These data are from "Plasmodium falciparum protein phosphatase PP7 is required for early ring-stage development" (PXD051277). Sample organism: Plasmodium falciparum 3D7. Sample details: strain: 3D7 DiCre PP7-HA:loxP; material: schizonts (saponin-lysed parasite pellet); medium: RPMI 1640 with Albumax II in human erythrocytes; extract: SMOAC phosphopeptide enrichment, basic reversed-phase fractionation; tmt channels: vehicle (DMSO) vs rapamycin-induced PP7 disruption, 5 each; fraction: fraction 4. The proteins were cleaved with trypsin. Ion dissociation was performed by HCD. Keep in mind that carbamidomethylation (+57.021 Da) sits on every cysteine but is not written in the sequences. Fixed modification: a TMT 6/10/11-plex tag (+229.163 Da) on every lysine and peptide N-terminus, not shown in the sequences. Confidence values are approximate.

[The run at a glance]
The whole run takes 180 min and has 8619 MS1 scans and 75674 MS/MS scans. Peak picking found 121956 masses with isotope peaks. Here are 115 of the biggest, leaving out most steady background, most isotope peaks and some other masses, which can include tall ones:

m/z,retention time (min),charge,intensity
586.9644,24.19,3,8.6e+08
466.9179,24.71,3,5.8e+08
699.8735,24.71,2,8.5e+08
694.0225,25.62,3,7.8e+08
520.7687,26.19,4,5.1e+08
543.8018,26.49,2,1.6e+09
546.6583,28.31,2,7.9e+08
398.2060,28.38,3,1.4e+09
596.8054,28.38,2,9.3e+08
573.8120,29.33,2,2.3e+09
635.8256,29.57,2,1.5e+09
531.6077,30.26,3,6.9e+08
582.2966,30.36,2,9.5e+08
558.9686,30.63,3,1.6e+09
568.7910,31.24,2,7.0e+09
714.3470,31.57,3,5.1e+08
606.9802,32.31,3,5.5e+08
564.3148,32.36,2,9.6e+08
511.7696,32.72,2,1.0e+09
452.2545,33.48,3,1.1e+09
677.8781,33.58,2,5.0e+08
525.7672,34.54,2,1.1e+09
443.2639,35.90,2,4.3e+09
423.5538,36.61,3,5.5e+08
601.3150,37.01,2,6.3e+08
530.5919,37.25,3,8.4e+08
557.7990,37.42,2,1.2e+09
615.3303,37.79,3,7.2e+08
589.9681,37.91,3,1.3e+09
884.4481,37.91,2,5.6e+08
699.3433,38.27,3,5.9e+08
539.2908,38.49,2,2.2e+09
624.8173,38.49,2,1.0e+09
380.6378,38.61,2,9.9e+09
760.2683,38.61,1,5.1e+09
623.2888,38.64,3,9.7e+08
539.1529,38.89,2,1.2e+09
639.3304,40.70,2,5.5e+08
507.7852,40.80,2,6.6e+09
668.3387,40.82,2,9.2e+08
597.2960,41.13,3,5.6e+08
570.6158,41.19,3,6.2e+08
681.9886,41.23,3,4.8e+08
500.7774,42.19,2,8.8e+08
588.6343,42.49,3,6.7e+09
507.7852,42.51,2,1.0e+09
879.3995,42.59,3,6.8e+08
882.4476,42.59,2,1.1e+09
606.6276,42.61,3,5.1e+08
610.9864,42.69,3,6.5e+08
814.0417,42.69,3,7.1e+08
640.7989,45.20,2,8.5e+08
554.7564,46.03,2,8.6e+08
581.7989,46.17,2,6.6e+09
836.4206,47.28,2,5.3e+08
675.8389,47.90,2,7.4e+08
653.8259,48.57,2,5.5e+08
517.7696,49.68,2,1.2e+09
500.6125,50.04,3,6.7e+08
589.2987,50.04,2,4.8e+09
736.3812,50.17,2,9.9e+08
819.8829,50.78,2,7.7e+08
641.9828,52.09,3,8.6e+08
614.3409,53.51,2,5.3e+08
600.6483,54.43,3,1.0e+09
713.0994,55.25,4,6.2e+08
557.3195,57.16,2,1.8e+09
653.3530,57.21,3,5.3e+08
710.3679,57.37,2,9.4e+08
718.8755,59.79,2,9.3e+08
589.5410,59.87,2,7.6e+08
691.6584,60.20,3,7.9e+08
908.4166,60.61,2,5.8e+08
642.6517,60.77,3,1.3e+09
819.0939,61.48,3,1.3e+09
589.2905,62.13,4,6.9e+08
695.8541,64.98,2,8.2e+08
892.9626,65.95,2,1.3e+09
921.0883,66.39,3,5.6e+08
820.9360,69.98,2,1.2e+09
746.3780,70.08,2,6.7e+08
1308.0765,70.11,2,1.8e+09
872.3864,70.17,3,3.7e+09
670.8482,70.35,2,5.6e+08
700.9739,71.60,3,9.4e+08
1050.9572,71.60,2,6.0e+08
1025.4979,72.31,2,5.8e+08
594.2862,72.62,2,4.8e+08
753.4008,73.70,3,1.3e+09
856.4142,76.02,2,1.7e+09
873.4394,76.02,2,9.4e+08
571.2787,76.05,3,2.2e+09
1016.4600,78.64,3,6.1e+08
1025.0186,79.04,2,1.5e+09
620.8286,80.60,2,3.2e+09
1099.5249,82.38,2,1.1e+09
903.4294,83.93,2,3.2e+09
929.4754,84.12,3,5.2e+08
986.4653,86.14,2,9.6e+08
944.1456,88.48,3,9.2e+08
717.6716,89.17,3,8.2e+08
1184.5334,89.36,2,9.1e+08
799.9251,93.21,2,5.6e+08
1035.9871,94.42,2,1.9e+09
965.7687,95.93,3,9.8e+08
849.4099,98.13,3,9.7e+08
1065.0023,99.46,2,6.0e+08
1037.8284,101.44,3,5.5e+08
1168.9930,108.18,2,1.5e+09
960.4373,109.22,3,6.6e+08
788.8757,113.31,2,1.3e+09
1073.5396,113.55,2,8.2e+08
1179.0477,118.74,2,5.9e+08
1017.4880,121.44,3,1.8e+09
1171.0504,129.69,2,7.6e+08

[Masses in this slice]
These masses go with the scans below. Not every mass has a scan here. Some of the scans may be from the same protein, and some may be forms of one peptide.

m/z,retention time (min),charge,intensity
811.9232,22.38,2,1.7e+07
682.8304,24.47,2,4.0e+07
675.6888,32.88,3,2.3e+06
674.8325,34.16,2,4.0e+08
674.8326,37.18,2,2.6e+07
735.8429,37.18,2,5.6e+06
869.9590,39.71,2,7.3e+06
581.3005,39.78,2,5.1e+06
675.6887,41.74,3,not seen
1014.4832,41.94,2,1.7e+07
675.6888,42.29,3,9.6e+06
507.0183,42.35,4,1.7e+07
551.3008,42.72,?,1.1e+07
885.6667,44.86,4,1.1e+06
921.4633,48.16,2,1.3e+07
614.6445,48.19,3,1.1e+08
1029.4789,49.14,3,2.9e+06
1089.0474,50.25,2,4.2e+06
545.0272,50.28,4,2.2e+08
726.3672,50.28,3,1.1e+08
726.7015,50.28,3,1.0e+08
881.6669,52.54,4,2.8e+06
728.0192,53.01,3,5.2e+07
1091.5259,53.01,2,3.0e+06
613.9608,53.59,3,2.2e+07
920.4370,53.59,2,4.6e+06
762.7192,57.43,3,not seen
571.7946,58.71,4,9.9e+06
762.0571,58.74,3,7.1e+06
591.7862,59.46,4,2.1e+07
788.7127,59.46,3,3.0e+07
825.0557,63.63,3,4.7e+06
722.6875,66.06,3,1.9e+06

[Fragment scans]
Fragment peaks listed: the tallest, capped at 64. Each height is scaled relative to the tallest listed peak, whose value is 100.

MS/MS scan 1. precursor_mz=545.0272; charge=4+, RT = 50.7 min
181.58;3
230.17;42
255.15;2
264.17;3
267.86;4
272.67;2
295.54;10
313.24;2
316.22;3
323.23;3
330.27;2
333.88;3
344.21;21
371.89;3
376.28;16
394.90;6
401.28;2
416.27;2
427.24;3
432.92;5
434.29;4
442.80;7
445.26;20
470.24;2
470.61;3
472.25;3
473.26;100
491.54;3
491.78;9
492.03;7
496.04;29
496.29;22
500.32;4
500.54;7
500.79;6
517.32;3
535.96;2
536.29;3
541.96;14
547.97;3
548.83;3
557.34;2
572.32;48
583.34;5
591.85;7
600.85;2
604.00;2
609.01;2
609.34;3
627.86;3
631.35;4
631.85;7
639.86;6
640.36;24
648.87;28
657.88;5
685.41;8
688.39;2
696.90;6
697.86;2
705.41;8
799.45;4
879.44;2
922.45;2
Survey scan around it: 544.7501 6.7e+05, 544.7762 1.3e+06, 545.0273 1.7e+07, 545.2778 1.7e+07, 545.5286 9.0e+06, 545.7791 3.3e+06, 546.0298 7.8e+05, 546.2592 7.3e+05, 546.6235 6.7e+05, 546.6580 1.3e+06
Candidates, best first: {"NEVINS[Phospho]NDT[Phospho]RLRK": 0.99}
From: Major facilitator superfamily-related transporter, putative (PF3D7_0614300, C6KSY4)
Annotation: 473.26 (b(2)), 572.32 (b(3)), 230.17 (tag ion), 344.21 (b(1)), 445.26 (a(2)), 376.28 (y(1)), 685.41 (b(4)), 442.80 (y(5)-H3PO4(2+)), 267.86 (y(4)(3+)), 500.32 (y(6)-H3PO4(2+)), 799.45 (b(5)), 316.22 (a(1)), 323.23 (y(3)(2+)), 557.34 (y(7)-H3PO4(2+)), 697.86 (y(9)-H3PO4(2+)), 401.28 (y(4)(2+))

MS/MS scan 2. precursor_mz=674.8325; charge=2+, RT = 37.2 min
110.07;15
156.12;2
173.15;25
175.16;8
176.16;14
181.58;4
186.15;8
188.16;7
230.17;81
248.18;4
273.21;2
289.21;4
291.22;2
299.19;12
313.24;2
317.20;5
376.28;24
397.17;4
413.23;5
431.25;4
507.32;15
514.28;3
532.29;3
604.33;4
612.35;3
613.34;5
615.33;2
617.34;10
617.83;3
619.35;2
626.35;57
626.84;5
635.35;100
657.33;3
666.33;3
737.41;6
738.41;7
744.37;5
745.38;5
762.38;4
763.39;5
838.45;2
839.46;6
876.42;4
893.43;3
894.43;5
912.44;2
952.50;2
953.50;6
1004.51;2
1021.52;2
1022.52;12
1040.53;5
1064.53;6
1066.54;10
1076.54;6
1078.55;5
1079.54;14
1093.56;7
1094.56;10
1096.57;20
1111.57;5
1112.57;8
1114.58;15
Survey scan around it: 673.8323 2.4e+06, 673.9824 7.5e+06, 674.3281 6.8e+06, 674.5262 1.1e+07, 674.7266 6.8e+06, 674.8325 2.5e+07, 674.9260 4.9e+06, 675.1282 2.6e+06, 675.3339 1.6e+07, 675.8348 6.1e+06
Candidates, best first: {"S[Phospho]NTTEMK": 0.90}
From: Major facilitator superfamily-related transporter, putative (PF3D7_0614300, C6KSY4)
Annotation: 230.17 (tag ion), 376.28 (y(1)), 507.32 (y(2)), 737.41 (y(4)), 413.23 (b(2)-H3PO4), 744.37 (b(5)-H3PO4), 397.17 (b(1)), 514.28 (b(3)-H3PO4), 952.50 (y(6)), 838.45 (y(5)), 615.33 (b(4)-H3PO4)

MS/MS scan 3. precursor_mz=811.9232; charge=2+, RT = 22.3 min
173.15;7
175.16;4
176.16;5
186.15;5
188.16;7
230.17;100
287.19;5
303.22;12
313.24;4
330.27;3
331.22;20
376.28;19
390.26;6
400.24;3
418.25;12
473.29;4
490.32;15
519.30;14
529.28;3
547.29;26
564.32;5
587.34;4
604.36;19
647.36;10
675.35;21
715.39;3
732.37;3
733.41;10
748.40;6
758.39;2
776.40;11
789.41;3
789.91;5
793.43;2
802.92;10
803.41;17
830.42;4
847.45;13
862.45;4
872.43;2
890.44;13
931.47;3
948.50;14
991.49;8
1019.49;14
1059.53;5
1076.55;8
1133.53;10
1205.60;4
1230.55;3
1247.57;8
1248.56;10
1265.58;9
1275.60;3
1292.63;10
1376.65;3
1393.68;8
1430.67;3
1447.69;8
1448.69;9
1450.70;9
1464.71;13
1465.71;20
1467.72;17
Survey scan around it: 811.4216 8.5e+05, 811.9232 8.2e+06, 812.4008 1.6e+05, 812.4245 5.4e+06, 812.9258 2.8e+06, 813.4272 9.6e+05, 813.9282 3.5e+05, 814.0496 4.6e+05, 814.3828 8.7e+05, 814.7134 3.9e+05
Candidates, best first: {"TSEQTNENNK": 0.99}
From: Major facilitator superfamily-related transporter, putative (PF3D7_0614300, C6KSY4)
Annotation: 230.17 (tag ion), 547.29 (b(3)), 675.35 (b(4)), 331.22 (b(1)), 604.36 (y(3)), 376.28 (y(1)), 803.41 (parent-NH3(2+)), 490.32 (y(2)), 1019.49 (b(7)), 948.50 (y(6)), 519.30 (a(3)), 847.45 (y(5)), 890.44 (b(6)), 303.22 (a(1)), 418.25 (b(2)), 776.40 (b(5)), 1292.63 (y(9)), 802.92 (parent-H2O(2+)), 647.36 (a(4)), 733.41 (y(4)), 1133.53 (b(8)), 1247.57 (b(9)), 1076.55 (y(7)), 991.49 (a(7)), 390.26 (a(2)), 748.40 (a(5)), 1059.53 (y(7)-NH3), 1205.60 (y(8)), 830.42 (y(5)-NH3), 862.45 (a(6)), 473.29 (y(2)-NH3), 587.34 (y(3)-NH3), 715.39 (y(4)-H2O), 1275.60 (y(9)-NH3), 400.24 (b(2)-H2O), 931.47 (y(6)-NH3), 529.28 (b(3)-H2O), 1230.55 (b(9)-NH3), 758.39 (b(5)-H2O), 872.43 (b(6)-H2O)

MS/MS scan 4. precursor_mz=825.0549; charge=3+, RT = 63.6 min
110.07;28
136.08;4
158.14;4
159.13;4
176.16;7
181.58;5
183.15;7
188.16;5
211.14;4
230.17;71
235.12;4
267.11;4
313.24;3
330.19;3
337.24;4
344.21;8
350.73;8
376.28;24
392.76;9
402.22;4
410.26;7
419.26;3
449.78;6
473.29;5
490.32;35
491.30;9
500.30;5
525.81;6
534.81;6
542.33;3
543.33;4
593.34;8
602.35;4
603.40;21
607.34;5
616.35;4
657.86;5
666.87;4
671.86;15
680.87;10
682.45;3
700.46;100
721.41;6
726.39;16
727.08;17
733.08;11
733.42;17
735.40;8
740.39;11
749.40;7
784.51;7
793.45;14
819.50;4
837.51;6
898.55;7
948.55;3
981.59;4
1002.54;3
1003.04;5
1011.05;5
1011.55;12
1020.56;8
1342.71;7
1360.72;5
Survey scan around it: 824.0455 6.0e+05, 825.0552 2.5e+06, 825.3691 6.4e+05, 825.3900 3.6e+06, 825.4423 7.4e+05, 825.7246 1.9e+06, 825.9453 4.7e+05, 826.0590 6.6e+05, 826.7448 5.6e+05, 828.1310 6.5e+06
Candidates, best first: {"NKT[Phospho]NTS[Phospho]Y[Phospho]EHPLNK": 0.85, "NKT[Phospho]NT[Phospho]SY[Phospho]EHPLNK": 0.10}
From: Major facilitator superfamily-related transporter, putative (PF3D7_0614300, C6KSY4)
Annotation, assuming the first: 700.46 (y(4)), 230.17 (tag ion), 490.32 (y(2)), 110.07 (imm(H)), 376.28 (y(1)), 603.40 (y(3)), 392.76 (b(3)-H3PO4(2+)), 350.73 (y(4)(2+)), 344.21 (b(1)), 183.15 (int. PL-CO), 784.51 (b(3)-H3PO4), 898.55 (b(4)-H3PO4), 449.78 (b(4)-H3PO4(2+)), 837.51 (y(5)), 473.29 (y(2)-NH3), 500.30 (b(5)-H3PO4(2+)), 235.12 (int. HP), 211.14 (int. PL), 136.08 (imm(Y)), 267.11 (int. EH), 682.45 (y(4)-H2O), 419.26 (y(5)(2+)), 948.55 (y(6)-H2O)

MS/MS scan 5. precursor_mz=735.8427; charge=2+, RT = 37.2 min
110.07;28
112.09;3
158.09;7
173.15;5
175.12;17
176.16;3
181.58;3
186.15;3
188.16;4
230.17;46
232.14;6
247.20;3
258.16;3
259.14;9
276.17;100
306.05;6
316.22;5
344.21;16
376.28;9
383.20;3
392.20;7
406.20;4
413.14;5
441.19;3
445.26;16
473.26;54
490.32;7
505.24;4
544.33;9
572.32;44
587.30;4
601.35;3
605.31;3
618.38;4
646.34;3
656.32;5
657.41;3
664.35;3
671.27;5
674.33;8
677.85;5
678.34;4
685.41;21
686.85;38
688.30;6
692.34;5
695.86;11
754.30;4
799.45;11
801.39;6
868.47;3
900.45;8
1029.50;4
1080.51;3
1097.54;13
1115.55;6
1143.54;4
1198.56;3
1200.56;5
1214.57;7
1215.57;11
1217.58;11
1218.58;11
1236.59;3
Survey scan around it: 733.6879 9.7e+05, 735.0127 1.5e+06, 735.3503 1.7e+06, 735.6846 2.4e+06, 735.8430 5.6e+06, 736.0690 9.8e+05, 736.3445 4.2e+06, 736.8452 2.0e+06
Compared with scan 1, the neutral mass is about 706.41 Da lighter. Shared peaks include scan 1's b(1), b(2), b(3), b(4) and b(5).
Candidates, best first: {"NEVINS[Phospho]NDTR": 0.99}
From: Major facilitator superfamily-related transporter, putative (PF3D7_0614300, C6KSY4)
Annotation: 276.17 (y(2)), 473.26 (b(2)), 230.17 (tag ion), 572.32 (b(3)), 686.85 (parent-H3PO4(2+)), 685.41 (b(4)), 175.12 (y(1)), 445.26 (a(2)), 344.21 (b(1)), 1097.54 (b(8)-H3PO4), 799.45 (b(5)), 544.33 (a(3)), 259.14 (y(2)-NH3), 900.45 (y(8)-H3PO4), 158.09 (y(1)-NH3), 801.39 (y(7)-H3PO4), 688.30 (y(6)-H3PO4), 316.22 (a(1)), 1029.50 (y(9)-H3PO4), 505.24 (y(4)), 657.41 (a(4)), 258.16 (y(2)-H2O), 112.09 (imm(R-NH3)), 868.47 (b(6)-H3PO4)

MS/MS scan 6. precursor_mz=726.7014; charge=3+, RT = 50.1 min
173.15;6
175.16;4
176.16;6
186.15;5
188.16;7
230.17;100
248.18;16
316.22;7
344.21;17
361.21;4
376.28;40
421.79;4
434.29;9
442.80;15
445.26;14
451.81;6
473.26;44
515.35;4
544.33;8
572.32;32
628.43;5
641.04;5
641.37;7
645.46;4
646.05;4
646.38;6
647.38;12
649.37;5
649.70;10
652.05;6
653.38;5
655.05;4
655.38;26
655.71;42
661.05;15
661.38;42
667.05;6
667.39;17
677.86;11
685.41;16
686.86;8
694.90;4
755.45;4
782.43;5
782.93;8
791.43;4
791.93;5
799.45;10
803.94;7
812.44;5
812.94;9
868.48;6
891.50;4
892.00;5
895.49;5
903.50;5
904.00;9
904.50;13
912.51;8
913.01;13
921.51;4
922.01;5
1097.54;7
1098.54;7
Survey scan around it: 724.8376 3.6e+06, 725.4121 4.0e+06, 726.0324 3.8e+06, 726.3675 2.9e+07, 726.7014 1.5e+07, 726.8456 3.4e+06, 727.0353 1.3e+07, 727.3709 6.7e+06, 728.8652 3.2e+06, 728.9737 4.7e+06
Candidates, best first: {"NEVINS[Phospho]NDT[Phospho]RLRK as its M+1 isotope": 0.99}
From: Major facilitator superfamily-related transporter, putative (PF3D7_0614300, C6KSY4)
Annotation: 230.17 (tag ion), 473.26 (b(2)), 376.28 (y(1)), 572.32 (b(3)), 344.21 (b(1)), 685.41 (b(4)), 442.80 (y(5)-H3PO4(2+)), 445.26 (a(2)), 799.45 (b(5)), 544.33 (a(3)), 1098.54 (b(8)-H3PO4+i), 316.22 (a(1)), 1097.54 (b(8)-H3PO4), 803.94 (y(11)-H3PO4(2+)), 868.48 (b(6)-H3PO4), 782.43 (b(5)-NH3), 628.43 (y(3)-NH3), 515.35 (y(2)-NH3), 645.46 (y(3))

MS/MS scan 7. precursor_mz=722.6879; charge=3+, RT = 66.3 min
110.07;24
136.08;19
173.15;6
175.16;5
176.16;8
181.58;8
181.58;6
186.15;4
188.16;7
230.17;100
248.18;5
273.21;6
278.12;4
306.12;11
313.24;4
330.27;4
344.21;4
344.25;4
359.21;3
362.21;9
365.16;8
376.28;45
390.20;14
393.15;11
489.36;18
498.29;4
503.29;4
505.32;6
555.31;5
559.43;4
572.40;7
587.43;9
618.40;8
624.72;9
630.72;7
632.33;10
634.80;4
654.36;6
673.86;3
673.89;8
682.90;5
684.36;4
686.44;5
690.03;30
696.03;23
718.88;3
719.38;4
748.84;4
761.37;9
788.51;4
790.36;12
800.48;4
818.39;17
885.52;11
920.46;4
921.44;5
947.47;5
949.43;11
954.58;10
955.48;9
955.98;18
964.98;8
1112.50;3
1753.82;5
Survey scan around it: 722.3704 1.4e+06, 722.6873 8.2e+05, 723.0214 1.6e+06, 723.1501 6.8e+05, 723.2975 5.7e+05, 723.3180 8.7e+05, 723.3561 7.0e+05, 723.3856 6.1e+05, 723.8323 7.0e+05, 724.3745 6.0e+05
Candidates, best first: {"CLEEGMYRNNT[Phospho]IK": 0.99}
From: Major facilitator superfamily-related transporter, putative (PF3D7_0614300, C6KSY4)
Annotation: 230.17 (tag ion), 376.28 (y(1)), 690.03 (parent-H3PO4(3+)), 136.08 (imm(Y)), 489.36 (y(2)), 818.39 (b(5)), 390.20 (b(1)), 790.36 (b(11)-H3PO4(2+)), 949.43 (b(6)), 632.33 (b(3)), 761.37 (b(4)), 362.21 (a(1)), 572.40 (y(3)-H3PO4), 654.36 (y(9)-H3PO4(2+)), 686.44 (y(4)-H3PO4), 921.44 (a(6)), 800.48 (y(5)-H3PO4), 634.80 (b(8)(2+)), 719.38 (y(10)-H3PO4(2+)+i), 503.29 (b(2)), 748.84 (b(10)(2+)), 1112.50 (b(7)), 718.88 (y(10)-H3PO4(2+))

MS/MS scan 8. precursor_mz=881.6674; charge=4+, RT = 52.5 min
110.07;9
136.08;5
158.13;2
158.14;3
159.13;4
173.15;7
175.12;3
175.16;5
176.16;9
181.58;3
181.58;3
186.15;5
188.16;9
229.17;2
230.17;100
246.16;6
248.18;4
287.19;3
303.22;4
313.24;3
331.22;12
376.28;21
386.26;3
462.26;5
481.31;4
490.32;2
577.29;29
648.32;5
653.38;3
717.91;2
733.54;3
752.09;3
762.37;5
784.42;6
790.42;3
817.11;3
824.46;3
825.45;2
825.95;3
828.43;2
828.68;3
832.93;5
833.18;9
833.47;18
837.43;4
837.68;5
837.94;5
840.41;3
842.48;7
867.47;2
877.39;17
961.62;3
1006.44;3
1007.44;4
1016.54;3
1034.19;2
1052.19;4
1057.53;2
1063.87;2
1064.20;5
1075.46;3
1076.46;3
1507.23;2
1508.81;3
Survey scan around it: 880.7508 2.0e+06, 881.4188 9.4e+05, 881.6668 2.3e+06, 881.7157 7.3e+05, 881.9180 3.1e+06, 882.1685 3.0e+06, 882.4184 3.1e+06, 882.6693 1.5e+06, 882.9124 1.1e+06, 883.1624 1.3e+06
Candidates, best first: {"TMDANDES[Phospho]YKT[Phospho]SEQTNENNKK": 0.35, "TMDANDES[Phospho]Y[Phospho]KTSEQTNENNKK": 0.30, "TMDANDESY[Phospho]KT[Phospho]SEQTNENNKK": 0.10, "TMDANDES[Phospho]YKTS[Phospho]EQTNENNKK": 0.10}
From: Major facilitator superfamily-related transporter, putative (PF3D7_0614300, C6KSY4)
Annotation, assuming the first: 230.17 (tag ion), 577.29 (b(3)), 376.28 (y(1)), 877.39 (b(6)), 331.22 (b(1)), 784.42 (y(13)(3+)), 462.26 (b(2)), 648.32 (b(4)), 136.08 (imm(Y)), 762.37 (b(5)), 481.31 (y(4)(2+)), 303.22 (a(1)), 1007.44 (b(7)+i), 1006.44 (b(7)), 961.62 (y(4)), 1076.46 (b(8)-H3PO4+i), 653.38 (y(7)(2+)), 1075.46 (b(8)-H3PO4), 733.54 (y(2)), 825.95 (y(10)(2+)+i), 825.45 (y(10)(2+))

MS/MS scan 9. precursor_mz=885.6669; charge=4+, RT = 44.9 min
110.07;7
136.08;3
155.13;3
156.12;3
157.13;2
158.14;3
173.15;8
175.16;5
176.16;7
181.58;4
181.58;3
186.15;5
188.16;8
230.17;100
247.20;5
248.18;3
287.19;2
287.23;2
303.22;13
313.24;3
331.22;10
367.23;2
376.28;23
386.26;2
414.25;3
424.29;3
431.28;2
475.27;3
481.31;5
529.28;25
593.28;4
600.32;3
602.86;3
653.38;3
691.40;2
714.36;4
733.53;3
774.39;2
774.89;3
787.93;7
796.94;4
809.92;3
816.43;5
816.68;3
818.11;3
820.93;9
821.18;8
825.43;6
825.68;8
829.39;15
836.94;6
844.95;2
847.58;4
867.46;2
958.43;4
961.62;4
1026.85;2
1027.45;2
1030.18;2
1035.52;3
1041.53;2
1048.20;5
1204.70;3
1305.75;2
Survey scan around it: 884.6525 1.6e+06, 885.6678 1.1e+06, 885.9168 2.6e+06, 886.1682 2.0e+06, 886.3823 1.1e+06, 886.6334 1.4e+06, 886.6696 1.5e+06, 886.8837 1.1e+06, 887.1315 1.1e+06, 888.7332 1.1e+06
Candidates, best first: {"TM[Oxidation]DANDES[Phospho]YKTS[Phospho]EQTNENNKK": 0.25, "TM[Oxidation]DANDESYKT[Phospho]S[Phospho]EQTNENNKK": 0.15, "TM[Oxidation]DANDESY[Phospho]KTS[Phospho]EQTNENNKK": 0.15, "TM[Oxidation]DANDES[Phospho]YKT[Phospho]SEQTNENNKK": 0.15}
From: Major facilitator superfamily-related transporter, putative (PF3D7_0614300, C6KSY4), if the peptide is right
Annotation, assuming the first: 230.17 (tag ion), 529.28 (b(3)-CH4SO), 376.28 (y(1)), 829.39 (b(6)-CH4SO), 303.22 (a(1)), 331.22 (b(1)), 481.31 (y(4)(2+)), 958.43 (b(7)-CH4SO), 961.62 (y(4)), 593.28 (b(3)), 714.36 (b(5)-CH4SO), 847.58 (y(3)), 414.25 (b(2)-CH4SO), 136.08 (imm(Y)), 1204.70 (y(6)), 600.32 (b(4)-CH4SO), 602.86 (y(6)(2+)), 424.29 (y(3)(2+)), 653.38 (y(7)(2+)), 733.53 (y(2)), 1305.75 (y(7))

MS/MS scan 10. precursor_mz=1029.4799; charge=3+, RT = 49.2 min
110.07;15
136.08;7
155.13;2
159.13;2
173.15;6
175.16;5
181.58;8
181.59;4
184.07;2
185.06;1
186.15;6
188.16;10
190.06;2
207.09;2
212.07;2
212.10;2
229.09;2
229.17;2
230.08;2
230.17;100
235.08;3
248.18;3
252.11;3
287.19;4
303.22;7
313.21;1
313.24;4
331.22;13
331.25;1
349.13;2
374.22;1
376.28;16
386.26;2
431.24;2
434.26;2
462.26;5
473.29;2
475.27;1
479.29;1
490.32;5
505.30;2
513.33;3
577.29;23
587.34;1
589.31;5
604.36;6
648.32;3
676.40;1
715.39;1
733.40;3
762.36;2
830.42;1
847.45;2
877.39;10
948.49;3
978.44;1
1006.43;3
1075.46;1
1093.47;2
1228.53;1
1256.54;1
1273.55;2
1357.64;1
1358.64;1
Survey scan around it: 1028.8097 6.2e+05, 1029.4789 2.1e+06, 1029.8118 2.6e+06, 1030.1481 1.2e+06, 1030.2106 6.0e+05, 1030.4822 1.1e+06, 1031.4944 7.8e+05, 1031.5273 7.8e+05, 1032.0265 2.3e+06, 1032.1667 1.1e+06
Compared with scan 3, the neutral mass is about 1463.59 Da heavier. Shared peaks include that scan's b(1), y(1), y(2), y(3), y(4), y(5) and y(6).
Candidates, best first: {"TMDANDESYKTS[Phospho]EQTNENNK": 0.55, "TMDANDESYKT[Phospho]SEQTNENNK": 0.30, "TMDANDESY[Phospho]KTSEQTNENNK": 0.05}
From: Major facilitator superfamily-related transporter, putative (PF3D7_0614300, C6KSY4)
Annotation, assuming the first: 230.17 (tag ion), 577.29 (b(3)), 376.28 (y(1)), 331.22 (b(1)), 877.39 (b(6)), 303.22 (a(1)), 136.08 (imm(Y)), 604.36 (y(3)), 490.32 (y(2)), 462.26 (b(2)), 1006.43 (b(7)), 733.40 (y(4)), 648.32 (b(4)), 948.49 (y(6)), 847.45 (y(5)), 762.36 (b(5)), 1093.47 (b(8)), 434.26 (a(2)), 473.29 (y(2)-NH3), 830.42 (y(5)-NH3), 1256.54 (b(9)), 715.39 (y(4)-H2O), 1228.53 (a(9)), 587.34 (y(3)-NH3), 1075.46 (b(8)-H2O), 978.44 (a(7))

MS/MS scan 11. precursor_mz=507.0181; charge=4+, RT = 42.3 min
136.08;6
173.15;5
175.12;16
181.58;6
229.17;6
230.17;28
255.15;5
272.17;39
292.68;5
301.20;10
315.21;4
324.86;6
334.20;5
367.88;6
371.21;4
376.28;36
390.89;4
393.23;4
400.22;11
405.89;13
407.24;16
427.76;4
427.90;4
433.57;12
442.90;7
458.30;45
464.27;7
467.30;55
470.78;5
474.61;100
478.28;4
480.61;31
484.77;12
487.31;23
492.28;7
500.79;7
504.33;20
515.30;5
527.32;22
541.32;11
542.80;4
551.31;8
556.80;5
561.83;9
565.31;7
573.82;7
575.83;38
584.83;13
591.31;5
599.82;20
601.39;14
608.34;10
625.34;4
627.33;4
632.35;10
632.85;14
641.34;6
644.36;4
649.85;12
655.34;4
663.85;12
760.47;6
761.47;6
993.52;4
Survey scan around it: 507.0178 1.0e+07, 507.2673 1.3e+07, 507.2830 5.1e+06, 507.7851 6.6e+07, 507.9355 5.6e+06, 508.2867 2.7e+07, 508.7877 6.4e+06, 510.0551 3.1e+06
Candidates, best first: {"SRRELEES[Phospho]QPQK": 0.99}
From: Major facilitator superfamily-related transporter, putative (PF3D7_0614300, C6KSY4)
Annotation: 376.28 (y(1)), 230.17 (tag ion), 487.31 (y(2)-NH3), 504.33 (y(2)), 599.82 (b(8)-H3PO4(2+)), 601.39 (y(3)), 663.85 (b(9)-H3PO4(2+)), 301.20 (y(3)(2+)), 500.79 (b(6)(2+)), 492.28 (b(6)-NH3(2+)), 565.31 (b(7)(2+)), 334.20 (b(6)(3+)), 292.68 (y(3)-NH3(2+)), 556.80 (b(7)-NH3(2+)), 371.21 (b(4)-NH3(2+)), 315.21 (b(3)(2+)), 427.76 (b(5)-NH3(2+))

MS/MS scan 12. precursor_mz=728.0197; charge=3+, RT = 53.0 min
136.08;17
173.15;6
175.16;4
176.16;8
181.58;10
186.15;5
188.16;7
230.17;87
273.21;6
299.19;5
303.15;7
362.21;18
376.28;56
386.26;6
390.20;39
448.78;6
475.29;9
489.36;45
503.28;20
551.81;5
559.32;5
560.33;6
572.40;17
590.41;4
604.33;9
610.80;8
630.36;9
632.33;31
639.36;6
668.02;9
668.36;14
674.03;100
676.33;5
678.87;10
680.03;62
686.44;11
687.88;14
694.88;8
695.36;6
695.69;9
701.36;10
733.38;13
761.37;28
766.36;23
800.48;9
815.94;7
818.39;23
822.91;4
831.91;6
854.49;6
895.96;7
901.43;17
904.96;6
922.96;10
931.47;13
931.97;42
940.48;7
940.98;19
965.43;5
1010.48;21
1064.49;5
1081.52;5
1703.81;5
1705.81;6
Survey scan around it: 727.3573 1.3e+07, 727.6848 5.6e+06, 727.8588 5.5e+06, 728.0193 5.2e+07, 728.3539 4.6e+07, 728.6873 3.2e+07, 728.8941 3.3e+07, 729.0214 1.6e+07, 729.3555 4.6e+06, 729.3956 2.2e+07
Relative to scan 7, this peptide measures about 16.00 Da heavier. Shared peaks include that scan's b(1), b(2), b(3), b(4), b(5), y(1) and y(2). Shifted by that mass: that scan's b(6) to 965.43.
Candidates, best first: {"CLEEGM[Oxidation]YRNNT[Phospho]IK": 0.98}
From: Major facilitator superfamily-related transporter, putative (PF3D7_0614300, C6KSY4)
Annotation: 230.17 (tag ion), 376.28 (y(1)), 489.36 (y(2)), 390.20 (b(1)), 632.33 (b(3)), 761.37 (b(4)), 818.39 (b(5)), 503.28 (b(2)), 362.21 (a(1)), 901.43 (b(6)-CH4SO), 136.08 (imm(Y)), 572.40 (y(3)-H3PO4), 733.38 (a(4)), 686.44 (y(4)-H3PO4), 475.29 (a(2)), 695.69 (parent-H3PO4(3+)+i), 604.33 (a(3)), 800.48 (y(5)-H3PO4), 695.36 (parent-H3PO4(3+)), 560.33 (y(7)-H3PO4(2+)), 965.43 (b(6)), 1064.49 (b(7)-CH4SO)

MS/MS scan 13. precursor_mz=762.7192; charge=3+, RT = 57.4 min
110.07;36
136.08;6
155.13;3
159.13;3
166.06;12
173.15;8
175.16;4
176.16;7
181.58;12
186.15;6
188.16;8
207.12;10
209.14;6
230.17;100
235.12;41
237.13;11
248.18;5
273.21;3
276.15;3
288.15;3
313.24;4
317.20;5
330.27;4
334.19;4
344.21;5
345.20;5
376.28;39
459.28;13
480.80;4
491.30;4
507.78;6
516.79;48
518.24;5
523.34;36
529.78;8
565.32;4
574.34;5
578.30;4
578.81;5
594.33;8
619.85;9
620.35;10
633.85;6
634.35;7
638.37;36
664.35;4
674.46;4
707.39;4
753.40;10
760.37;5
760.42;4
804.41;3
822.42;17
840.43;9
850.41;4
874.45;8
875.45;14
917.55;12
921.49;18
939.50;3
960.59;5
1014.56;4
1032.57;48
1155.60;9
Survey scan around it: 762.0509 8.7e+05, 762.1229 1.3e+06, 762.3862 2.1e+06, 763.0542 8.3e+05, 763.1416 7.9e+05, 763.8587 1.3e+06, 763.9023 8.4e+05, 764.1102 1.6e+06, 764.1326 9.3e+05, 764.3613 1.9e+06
Candidates, best first: {"SKQDDPHVS[Phospho]N[Deamidated]DFK as its M+1 isotope": 0.90}
From: Major facilitator superfamily-related transporter, putative (PF3D7_0614300, C6KSY4)
Annotation: 230.17 (tag ion), 516.79 (b(5)(2+)), 1032.57 (b(5)), 235.12 (int. PH), 376.28 (y(1)), 638.37 (y(3)), 110.07 (imm(H)), 523.34 (y(2)), 921.49 (y(6)-H3PO4), 822.42 (y(5)-H3PO4), 459.28 (b(4)(2+)), 917.55 (b(4)), 237.13 (int. HV), 207.12 (int. PH-CO), 753.40 (y(4)), 1155.60 (y(8)-H3PO4), 529.78 (y(7)-H3PO4(2+)), 634.35 (b(7)(2+)+i), 507.78 (b(5)-H2O(2+)), 633.85 (b(7)(2+)), 209.14 (int. HV-CO), 317.20 (b(1)), 578.81 (y(8)-H3PO4(2+)+i), 334.19 (int. PHV), 1014.56 (b(5)-H2O), 674.46 (b(2)), 565.32 (b(6)(2+)), 578.30 (y(8)-H3PO4(2+))

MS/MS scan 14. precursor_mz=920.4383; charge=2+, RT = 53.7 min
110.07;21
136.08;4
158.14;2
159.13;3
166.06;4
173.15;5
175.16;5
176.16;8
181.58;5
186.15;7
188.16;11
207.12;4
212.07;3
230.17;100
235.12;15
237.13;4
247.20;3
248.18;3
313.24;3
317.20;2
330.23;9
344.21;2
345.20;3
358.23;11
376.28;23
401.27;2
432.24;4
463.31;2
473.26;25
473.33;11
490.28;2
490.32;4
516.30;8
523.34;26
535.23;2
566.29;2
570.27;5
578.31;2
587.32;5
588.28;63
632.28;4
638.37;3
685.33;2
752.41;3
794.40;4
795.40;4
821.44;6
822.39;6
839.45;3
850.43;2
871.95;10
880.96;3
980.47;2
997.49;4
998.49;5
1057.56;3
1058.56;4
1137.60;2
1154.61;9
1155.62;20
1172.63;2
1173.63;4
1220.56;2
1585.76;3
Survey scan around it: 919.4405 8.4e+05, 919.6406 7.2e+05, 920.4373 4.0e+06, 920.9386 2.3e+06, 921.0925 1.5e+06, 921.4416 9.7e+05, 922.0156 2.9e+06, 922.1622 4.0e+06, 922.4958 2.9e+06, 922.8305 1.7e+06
Candidates, best first: {"QDDPHVS[Phospho]NDFK": 0.99}
From: Major facilitator superfamily-related transporter, putative (PF3D7_0614300, C6KSY4)
Annotation: 230.17 (tag ion), 588.28 (b(3)), 523.34 (y(2)), 473.26 (b(2)), 376.28 (y(1)), 110.07 (imm(H)), 235.12 (int. PH), 358.23 (b(1)), 1154.61 (y(8)-H3PO4), 330.23 (a(1)), 822.39 (b(5)), 821.44 (y(5)-H3PO4), 570.27 (b(3)-H2O), 795.40 (a(5)+i), 794.40 (a(5)), 237.13 (int. HV), 207.12 (int. PH-CO), 638.37 (y(3)), 752.41 (y(4)), 1057.56 (y(7)-H3PO4), 685.33 (b(4))

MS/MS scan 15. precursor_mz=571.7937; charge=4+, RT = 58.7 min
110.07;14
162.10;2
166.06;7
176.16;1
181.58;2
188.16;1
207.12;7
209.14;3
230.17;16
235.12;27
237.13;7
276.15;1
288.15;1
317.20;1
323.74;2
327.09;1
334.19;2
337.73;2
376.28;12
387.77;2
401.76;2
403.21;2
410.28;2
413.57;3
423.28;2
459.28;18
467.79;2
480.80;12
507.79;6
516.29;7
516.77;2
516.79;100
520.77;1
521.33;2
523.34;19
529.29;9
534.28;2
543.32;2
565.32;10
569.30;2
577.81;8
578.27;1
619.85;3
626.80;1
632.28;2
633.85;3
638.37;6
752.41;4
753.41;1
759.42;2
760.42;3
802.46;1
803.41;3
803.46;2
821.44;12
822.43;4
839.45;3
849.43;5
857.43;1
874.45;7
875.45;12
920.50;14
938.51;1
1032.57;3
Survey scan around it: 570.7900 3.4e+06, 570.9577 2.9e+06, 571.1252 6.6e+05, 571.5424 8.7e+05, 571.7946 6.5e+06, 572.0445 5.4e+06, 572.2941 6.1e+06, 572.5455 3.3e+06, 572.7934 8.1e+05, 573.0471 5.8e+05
Relative to scan 14, the neutral mass is about 444.28 Da heavier. Recurring here: scan 14's y(1), y(2), y(3) and y(4). Moved by the same mass: scan 14's b(3) to 1032.57 (b(5) here).
Candidates, best first: {"SKQDDPHVS[Phospho]NDFK": 0.99}
From: Major facilitator superfamily-related transporter, putative (PF3D7_0614300, C6KSY4)
Annotation: 516.79 (b(5)(2+)), 235.12 (int. PH), 523.34 (y(2)), 459.28 (b(4)(2+)), 230.17 (tag ion), 110.07 (imm(H)), 920.50 (y(6)-H3PO4), 376.28 (y(1)), 821.44 (y(5)-H3PO4), 565.32 (b(6)(2+)), 529.29 (y(7)-H3PO4(2+)), 577.81 (y(8)-H3PO4(2+)), 207.12 (int. PH-CO), 237.13 (int. HV), 638.37 (y(3)), 507.79 (b(5)-H2O(2+)), 752.41 (y(4)), 633.85 (b(7)(2+)), 209.14 (int. HV-CO), 1032.57 (b(5)), 401.76 (b(3)(2+)), 337.73 (b(2)(2+)), 334.19 (int. PHV), 317.20 (b(1)), 626.80 (y(8)(2+)), 578.27 (y(7)(2+))

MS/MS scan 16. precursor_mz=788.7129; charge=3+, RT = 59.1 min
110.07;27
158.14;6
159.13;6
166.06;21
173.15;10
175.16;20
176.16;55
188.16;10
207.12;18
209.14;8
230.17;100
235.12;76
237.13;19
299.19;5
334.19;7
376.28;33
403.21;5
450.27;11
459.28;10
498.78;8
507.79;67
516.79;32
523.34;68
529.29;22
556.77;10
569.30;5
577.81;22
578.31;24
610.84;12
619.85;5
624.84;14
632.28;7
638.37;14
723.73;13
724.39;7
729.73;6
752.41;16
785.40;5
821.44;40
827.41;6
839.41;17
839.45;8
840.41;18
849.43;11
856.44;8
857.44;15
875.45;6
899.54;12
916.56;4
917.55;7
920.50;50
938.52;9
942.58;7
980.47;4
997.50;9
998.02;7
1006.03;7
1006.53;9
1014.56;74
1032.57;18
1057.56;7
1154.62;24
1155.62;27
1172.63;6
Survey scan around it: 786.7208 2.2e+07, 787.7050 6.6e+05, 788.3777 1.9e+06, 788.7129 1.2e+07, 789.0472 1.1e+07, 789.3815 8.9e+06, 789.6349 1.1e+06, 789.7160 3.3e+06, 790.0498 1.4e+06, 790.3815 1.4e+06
Compared with scan 15, this peptide measures about 79.97 Da heavier. Recurring here: that scan's y(1), y(2), y(3) and y(4). Moved by the same mass, divided by the ion's charge: scan 15's b(5)(2+) to 556.77.
Candidates, best first: {"S[Phospho]KQDDPHVS[Phospho]NDFK": 0.99}
From: Major facilitator superfamily-related transporter, putative (PF3D7_0614300, C6KSY4)
Annotation: 230.17 (tag ion), 235.12 (int. PH), 1014.56 (b(5)-H3PO4), 523.34 (y(2)), 507.79 (b(5)-H3PO4(2+)), 920.50 (y(6)-H3PO4), 821.44 (y(5)-H3PO4), 376.28 (y(1)), 1155.62 (y(8)-H3PO4+i), 110.07 (imm(H)), 1154.62 (y(8)-H3PO4), 578.31 (y(8)-H3PO4(2+)+i), 577.81 (y(8)-H3PO4(2+)), 529.29 (y(7)-H3PO4(2+)), 237.13 (int. HV), 207.12 (int. PH-CO), 752.41 (y(4)), 624.84 (b(7)-H3PO4(2+)), 638.37 (y(3)), 899.54 (b(4)-H3PO4), 450.27 (b(4)-H3PO4(2+)), 556.77 (b(5)(2+)), 209.14 (int. HV-CO), 334.19 (int. PHV), 1057.56 (y(7)-H3PO4)

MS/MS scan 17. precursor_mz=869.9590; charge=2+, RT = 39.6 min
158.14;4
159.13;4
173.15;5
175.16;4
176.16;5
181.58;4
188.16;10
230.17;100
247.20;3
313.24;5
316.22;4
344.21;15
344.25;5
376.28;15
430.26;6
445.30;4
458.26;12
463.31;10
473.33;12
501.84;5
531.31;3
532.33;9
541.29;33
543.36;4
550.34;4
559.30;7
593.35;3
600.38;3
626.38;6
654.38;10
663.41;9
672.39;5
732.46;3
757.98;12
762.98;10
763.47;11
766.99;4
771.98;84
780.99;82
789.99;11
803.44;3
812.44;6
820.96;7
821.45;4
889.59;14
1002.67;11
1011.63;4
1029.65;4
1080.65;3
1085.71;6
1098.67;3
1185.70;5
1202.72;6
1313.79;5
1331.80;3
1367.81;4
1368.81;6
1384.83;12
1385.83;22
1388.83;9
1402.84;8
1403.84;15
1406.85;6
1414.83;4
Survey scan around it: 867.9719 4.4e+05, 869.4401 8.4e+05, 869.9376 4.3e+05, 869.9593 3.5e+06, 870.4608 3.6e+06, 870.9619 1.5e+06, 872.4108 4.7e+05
Candidates, best first: {"NNT[Phospho]IKSS[Phospho]K": 0.65, "NNT[Phospho]IKS[Phospho]SK": 0.30}
From: Major facilitator superfamily-related transporter, putative (PF3D7_0614300, C6KSY4)
Annotation, assuming the first: 230.17 (tag ion), 541.29 (b(3)-H3PO4), 376.28 (y(1)), 344.21 (b(1)), 889.59 (y(4)-H3PO4), 458.26 (b(2)), 1002.67 (y(5)-H3PO4), 654.38 (b(4)-H3PO4), 532.33 (y(3)-H3PO4), 820.96 (parent-H3PO4(2+)), 430.26 (a(2)), 501.84 (y(5)-H3PO4(2+)), 1011.63 (b(5)-H3PO4), 316.22 (a(1)), 445.30 (y(2)-H3PO4), 1098.67 (b(6)-H3PO4)

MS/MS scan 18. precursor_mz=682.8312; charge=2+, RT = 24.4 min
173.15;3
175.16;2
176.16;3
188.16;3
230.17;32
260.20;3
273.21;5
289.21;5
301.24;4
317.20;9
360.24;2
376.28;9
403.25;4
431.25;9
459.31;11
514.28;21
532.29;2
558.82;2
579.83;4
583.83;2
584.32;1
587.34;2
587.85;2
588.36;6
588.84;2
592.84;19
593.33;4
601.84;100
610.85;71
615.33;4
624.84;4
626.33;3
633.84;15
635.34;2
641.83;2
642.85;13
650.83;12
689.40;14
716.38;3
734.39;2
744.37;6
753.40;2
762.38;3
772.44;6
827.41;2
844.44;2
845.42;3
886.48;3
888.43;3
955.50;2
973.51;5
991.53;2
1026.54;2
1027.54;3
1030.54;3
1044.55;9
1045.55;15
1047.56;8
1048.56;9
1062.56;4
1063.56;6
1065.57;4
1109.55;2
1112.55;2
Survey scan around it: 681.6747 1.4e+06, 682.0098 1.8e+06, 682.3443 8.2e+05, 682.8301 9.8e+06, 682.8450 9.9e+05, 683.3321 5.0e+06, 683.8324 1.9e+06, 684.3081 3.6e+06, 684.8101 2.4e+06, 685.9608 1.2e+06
Candidates, best first: {"SNT[Phospho]TEM[Oxidation]K": 0.80, "SNTT[Phospho]EM[Oxidation]K": 0.20}
From: Major facilitator superfamily-related transporter, putative (PF3D7_0614300, C6KSY4)
Annotation, assuming the first: 230.17 (tag ion), 514.28 (b(3)-H3PO4), 633.84 (parent-H3PO4(2+)), 689.40 (y(4)-CH4SO), 650.83 (parent-CH4SO(2+)), 459.31 (y(2)-CH4SO), 317.20 (b(1)), 431.25 (b(2)), 376.28 (y(1)), 744.37 (b(5)-H3PO4), 588.36 (y(3)-CH4SO), 289.21 (a(1)), 615.33 (b(4)-H3PO4), 403.25 (a(2)), 635.34 (y(3)-NH3), 753.40 (y(4))

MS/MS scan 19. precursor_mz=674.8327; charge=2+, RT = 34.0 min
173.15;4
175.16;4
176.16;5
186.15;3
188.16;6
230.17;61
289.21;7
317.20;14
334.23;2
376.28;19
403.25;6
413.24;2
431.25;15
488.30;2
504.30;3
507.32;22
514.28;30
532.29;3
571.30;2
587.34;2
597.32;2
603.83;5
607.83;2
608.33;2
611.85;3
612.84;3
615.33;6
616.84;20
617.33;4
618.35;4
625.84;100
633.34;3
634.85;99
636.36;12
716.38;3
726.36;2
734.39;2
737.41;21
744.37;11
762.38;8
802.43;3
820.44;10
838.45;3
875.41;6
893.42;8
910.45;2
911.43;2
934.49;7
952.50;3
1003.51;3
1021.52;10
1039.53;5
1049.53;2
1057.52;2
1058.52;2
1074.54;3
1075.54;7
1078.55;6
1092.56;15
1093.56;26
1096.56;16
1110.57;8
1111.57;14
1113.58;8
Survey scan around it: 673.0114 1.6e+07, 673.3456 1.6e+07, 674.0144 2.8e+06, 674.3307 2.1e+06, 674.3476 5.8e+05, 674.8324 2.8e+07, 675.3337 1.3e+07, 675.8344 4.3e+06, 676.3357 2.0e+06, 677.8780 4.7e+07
The same precursor as scan 2, but 3 min earlier. A modification may sit on another residue here, which would move the fragments between the two sites. Recurring here: that scan's y(1), y(2) and y(4).
Candidates, best first: {"SNT[Phospho]TEMK": 0.80, "SNTT[Phospho]EMK": 0.20}
From: Major facilitator superfamily-related transporter, putative (PF3D7_0614300, C6KSY4)
Annotation, assuming the first: 625.84 (parent-H3PO4(2+)), 230.17 (tag ion), 514.28 (b(3)-H3PO4), 507.32 (y(2)), 737.41 (y(4)), 376.28 (y(1)), 431.25 (b(2)), 317.20 (b(1)), 636.36 (y(3)), 744.37 (b(5)-H3PO4), 820.44 (y(5)-H3PO4), 289.21 (a(1)), 934.49 (y(6)-H3PO4), 403.25 (a(2)), 615.33 (b(4)-H3PO4), 875.41 (b(6)-H3PO4), 618.35 (y(3)-H2O), 413.24 (b(2)-H2O)

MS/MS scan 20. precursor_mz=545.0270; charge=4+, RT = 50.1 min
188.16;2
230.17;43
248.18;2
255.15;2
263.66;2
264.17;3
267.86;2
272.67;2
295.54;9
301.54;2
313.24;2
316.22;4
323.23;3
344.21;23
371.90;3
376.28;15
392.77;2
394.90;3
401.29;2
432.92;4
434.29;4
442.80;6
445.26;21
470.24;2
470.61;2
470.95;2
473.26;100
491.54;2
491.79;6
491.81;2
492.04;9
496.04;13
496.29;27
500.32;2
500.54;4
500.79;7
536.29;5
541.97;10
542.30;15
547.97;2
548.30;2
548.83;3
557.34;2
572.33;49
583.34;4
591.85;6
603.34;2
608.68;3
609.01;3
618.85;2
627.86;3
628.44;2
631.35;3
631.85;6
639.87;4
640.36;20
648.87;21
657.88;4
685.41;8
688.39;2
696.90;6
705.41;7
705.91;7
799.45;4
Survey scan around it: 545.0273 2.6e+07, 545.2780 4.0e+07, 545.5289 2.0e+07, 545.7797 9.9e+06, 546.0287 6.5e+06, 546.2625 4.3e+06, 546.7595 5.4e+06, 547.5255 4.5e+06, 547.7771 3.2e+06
Same precursor as scan 1. Recurring here: that scan's b(2), b(3), b(4), b(5), y(1), y(3)(2+), y(4)(2+) and y(4)(3+).
Candidates, best first: {"NEVINS[Phospho]NDT[Phospho]RLRK": 0.99}
From: Major facilitator superfamily-related transporter, putative (PF3D7_0614300, C6KSY4)
Annotation: 473.26 (b(2)), 572.33 (b(3)), 230.17 (tag ion), 344.21 (b(1)), 445.26 (a(2)), 376.28 (y(1)), 685.41 (b(4)), 442.80 (y(5)-H3PO4(2+)), 316.22 (a(1)), 799.45 (b(5)), 323.23 (y(3)(2+)), 267.86 (y(4)(3+)), 500.32 (y(6)-H3PO4(2+)), 628.44 (y(3)-NH3), 557.34 (y(7)-H3PO4(2+)), 401.29 (y(4)(2+)), 392.77 (y(4)-NH3(2+))

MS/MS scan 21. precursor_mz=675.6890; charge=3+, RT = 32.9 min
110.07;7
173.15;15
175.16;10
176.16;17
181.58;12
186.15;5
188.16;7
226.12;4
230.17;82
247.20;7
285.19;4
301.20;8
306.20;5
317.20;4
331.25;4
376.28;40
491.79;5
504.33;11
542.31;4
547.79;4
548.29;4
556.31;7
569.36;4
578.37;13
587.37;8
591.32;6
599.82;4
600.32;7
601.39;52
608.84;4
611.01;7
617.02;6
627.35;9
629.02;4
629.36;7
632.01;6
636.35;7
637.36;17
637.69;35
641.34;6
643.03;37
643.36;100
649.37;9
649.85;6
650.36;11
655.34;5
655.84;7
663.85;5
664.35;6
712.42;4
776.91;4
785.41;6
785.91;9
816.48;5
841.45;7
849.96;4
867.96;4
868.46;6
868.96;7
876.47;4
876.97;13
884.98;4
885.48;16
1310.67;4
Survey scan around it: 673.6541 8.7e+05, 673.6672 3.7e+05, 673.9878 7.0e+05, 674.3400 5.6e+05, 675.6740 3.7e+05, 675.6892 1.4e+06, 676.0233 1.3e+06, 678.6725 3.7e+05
Same neutral mass as scan 11, at another charge, but 9 min earlier. A modification may sit on another residue here, which would move the fragments between the two sites. Recurring here: that scan's y(1), y(2), y(3) and y(3)(2+).
Candidates, best first: {"S[Phospho]RRELEESQPQK": 0.99}
From: Major facilitator superfamily-related transporter, putative (PF3D7_0614300, C6KSY4)
Annotation: 230.17 (tag ion), 601.39 (y(3)), 376.28 (y(1)), 643.03 (parent-H3PO4(3+)), 504.33 (y(2)), 301.20 (y(3)(2+)), 556.31 (b(7)-H3PO4(2+)), 664.35 (b(9)-H3PO4(2+)+i), 816.48 (y(5)), 491.79 (b(6)-H3PO4(2+)), 306.20 (b(3)-H3PO4(2+)), 663.85 (b(9)-H3PO4(2+)), 599.82 (b(8)-H3PO4(2+)), 712.42 (y(4)-NH3)

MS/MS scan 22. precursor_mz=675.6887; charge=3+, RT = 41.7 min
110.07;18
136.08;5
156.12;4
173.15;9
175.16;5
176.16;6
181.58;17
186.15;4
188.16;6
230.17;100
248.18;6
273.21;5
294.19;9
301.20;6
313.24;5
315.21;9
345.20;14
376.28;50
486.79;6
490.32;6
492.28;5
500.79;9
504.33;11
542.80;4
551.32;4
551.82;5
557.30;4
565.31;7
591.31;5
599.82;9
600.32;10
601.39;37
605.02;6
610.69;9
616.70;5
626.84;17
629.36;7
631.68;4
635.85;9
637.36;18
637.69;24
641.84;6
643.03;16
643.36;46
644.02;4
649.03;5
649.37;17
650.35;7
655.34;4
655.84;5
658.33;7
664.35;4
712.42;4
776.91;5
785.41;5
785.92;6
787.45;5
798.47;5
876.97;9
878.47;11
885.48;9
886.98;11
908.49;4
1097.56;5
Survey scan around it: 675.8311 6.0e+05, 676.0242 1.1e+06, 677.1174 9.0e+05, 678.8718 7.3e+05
Same precursor as scan 21, but 9 min later. A modification may sit on another residue here, which would move the fragments between the two sites. Shared peaks include scan 21's y(1), y(2), y(3) and y(3)(2+).
Candidates, best first: {"SRRELEES[Phospho]QPQK": 0.99}
From: Major facilitator superfamily-related transporter, putative (PF3D7_0614300, C6KSY4)
Annotation: 230.17 (tag ion), 376.28 (y(1)), 601.39 (y(3)), 643.03 (parent-H3PO4(3+)), 504.33 (y(2)), 600.32 (b(8)-H3PO4(2+)+i), 500.79 (b(6)(2+)), 599.82 (b(8)-H3PO4(2+)), 315.21 (b(3)(2+)), 565.31 (b(7)(2+)), 301.20 (y(3)(2+)), 492.28 (b(6)-NH3(2+)), 798.47 (y(5)-H3PO4), 712.42 (y(4)-NH3)

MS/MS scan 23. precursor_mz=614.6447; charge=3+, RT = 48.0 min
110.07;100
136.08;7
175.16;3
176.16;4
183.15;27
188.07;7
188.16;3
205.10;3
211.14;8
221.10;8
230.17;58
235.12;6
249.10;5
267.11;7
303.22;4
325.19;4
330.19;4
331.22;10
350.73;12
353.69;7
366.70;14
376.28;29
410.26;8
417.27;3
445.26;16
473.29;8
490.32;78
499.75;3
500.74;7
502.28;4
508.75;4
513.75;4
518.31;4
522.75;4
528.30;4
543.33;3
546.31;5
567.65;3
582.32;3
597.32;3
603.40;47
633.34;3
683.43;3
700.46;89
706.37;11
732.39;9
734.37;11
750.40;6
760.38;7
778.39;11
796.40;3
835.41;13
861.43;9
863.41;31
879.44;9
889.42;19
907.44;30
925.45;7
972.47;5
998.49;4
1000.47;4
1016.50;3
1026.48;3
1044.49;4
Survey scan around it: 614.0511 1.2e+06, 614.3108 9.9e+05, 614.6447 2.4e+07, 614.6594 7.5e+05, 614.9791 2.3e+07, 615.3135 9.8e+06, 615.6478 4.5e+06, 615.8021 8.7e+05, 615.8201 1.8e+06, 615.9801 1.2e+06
Against scan 4, the neutral mass is about 631.23 Da lighter. Recurring here: that scan's y(1), y(2), y(3), y(4) and y(4)(2+).
Candidates, best first: {"TNTS[Phospho]YEHPLNK": 0.95}
From: Major facilitator superfamily-related transporter, putative (PF3D7_0614300, C6KSY4)
Annotation: 110.07 (imm(H)), 700.46 (y(4)), 490.32 (y(2)), 230.17 (tag ion), 603.40 (y(3)), 907.44 (b(6)-H3PO4), 376.28 (y(1)), 183.15 (int. PL-CO), 445.26 (b(2)), 350.73 (y(4)(2+)), 778.39 (b(5)-H3PO4), 331.22 (b(1)), 211.14 (int. PL), 473.29 (y(2)-NH3), 267.11 (int. EH), 136.08 (imm(Y)), 235.12 (int. HP), 546.31 (b(3)), 249.10 (int. EH-H2O), 528.30 (b(3)-H2O), 522.75 (b(7)-H3PO4(2+)), 325.19 (int. PLN), 303.22 (a(1)), 518.31 (a(3)), 1044.49 (b(7)-H3PO4), 417.27 (a(2)), 683.43 (y(4)-NH3)

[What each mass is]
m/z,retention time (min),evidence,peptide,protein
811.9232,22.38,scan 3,TSEQTNENNK,"Major facilitator superfamily-related transporter, putative (C6KSY4)"
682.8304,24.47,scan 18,SNT[Phospho]TEM[Oxidation]K (site uncertain),"Major facilitator superfamily-related transporter, putative (C6KSY4)"
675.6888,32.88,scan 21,S[Phospho]RRELEESQPQK,"Major facilitator superfamily-related transporter, putative (C6KSY4)"
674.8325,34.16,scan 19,SNT[Phospho]TEMK (site uncertain),"Major facilitator superfamily-related transporter, putative (C6KSY4)"
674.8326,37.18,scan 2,S[Phospho]NTTEMK,"Major facilitator superfamily-related transporter, putative (C6KSY4)"
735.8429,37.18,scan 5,NEVINS[Phospho]NDTR,"Major facilitator superfamily-related transporter, putative (C6KSY4)"
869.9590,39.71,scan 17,NNT[Phospho]IKSS[Phospho]K (site uncertain),"Major facilitator superfamily-related transporter, putative (C6KSY4)"
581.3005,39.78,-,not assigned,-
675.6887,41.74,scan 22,SRRELEES[Phospho]QPQK,"Major facilitator superfamily-related transporter, putative (C6KSY4)"
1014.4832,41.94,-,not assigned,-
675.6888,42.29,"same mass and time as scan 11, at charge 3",SRRELEES[Phospho]QPQK,"Major facilitator superfamily-related transporter, putative (C6KSY4)"
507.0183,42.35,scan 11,SRRELEES[Phospho]QPQK,"Major facilitator superfamily-related transporter, putative (C6KSY4)"
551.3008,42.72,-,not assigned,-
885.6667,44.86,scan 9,TM[Oxidation]DANDES[Phospho]YKTS[Phospho]EQTNENNKK (only a guess),"Major facilitator superfamily-related transporter, putative (C6KSY4), if the peptide is right"
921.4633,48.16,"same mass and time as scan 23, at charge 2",TNTS[Phospho]YEHPLNK,"Major facilitator superfamily-related transporter, putative (C6KSY4)"
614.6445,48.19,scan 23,TNTS[Phospho]YEHPLNK,"Major facilitator superfamily-related transporter, putative (C6KSY4)"
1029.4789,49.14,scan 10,TMDANDESYKTS[Phospho]EQTNENNK (site uncertain),"Major facilitator superfamily-related transporter, putative (C6KSY4)"
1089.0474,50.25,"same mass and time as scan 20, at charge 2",NEVINS[Phospho]NDT[Phospho]RLRK,"Major facilitator superfamily-related transporter, putative (C6KSY4)"
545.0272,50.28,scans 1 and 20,NEVINS[Phospho]NDT[Phospho]RLRK,"Major facilitator superfamily-related transporter, putative (C6KSY4)"
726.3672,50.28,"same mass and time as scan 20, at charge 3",NEVINS[Phospho]NDT[Phospho]RLRK,"Major facilitator superfamily-related transporter, putative (C6KSY4)"
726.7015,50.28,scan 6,NEVINS[Phospho]NDT[Phospho]RLRK as its M+1 isotope,"Major facilitator superfamily-related transporter, putative (C6KSY4)"
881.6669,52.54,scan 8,TMDANDES[Phospho]YKT[Phospho]SEQTNENNKK (site uncertain),"Major facilitator superfamily-related transporter, putative (C6KSY4)"
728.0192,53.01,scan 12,CLEEGM[Oxidation]YRNNT[Phospho]IK,"Major facilitator superfamily-related transporter, putative (C6KSY4)"
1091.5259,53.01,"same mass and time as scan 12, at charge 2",CLEEGM[Oxidation]YRNNT[Phospho]IK,"Major facilitator superfamily-related transporter, putative (C6KSY4)"
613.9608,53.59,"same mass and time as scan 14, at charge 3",QDDPHVS[Phospho]NDFK,"Major facilitator superfamily-related transporter, putative (C6KSY4)"
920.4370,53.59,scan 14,QDDPHVS[Phospho]NDFK,"Major facilitator superfamily-related transporter, putative (C6KSY4)"
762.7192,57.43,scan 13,SKQDDPHVS[Phospho]N[Deamidated]DFK as its M+1 isotope,"Major facilitator superfamily-related transporter, putative (C6KSY4)"
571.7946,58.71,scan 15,SKQDDPHVS[Phospho]NDFK,"Major facilitator superfamily-related transporter, putative (C6KSY4)"
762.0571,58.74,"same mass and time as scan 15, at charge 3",SKQDDPHVS[Phospho]NDFK,"Major facilitator superfamily-related transporter, putative (C6KSY4)"
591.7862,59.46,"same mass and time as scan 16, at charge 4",S[Phospho]KQDDPHVS[Phospho]NDFK,"Major facilitator superfamily-related transporter, putative (C6KSY4)"
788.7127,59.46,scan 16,S[Phospho]KQDDPHVS[Phospho]NDFK,"Major facilitator superfamily-related transporter, putative (C6KSY4)"
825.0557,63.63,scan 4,NKT[Phospho]NTS[Phospho]Y[Phospho]EHPLNK (site uncertain),"Major facilitator superfamily-related transporter, putative (C6KSY4)"
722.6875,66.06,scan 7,CLEEGMYRNNT[Phospho]IK,"Major facilitator superfamily-related transporter, putative (C6KSY4)"

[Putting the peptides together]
- Scans 1, 2, 3, 4, 5, 6, 7, 8, 10, 11, 12, 13, 14, 15, 16, 17, 18, 19, 20, 21, 22 and 23: 13 peptides of Major facilitator superfamily-related transporter, putative (PF3D7_0614300, C6KSY4). These scans cover residues 7-19, 32-38, 278-305, 313-346 and 393-405 of its 853 residues. Scan 9 may belong here too.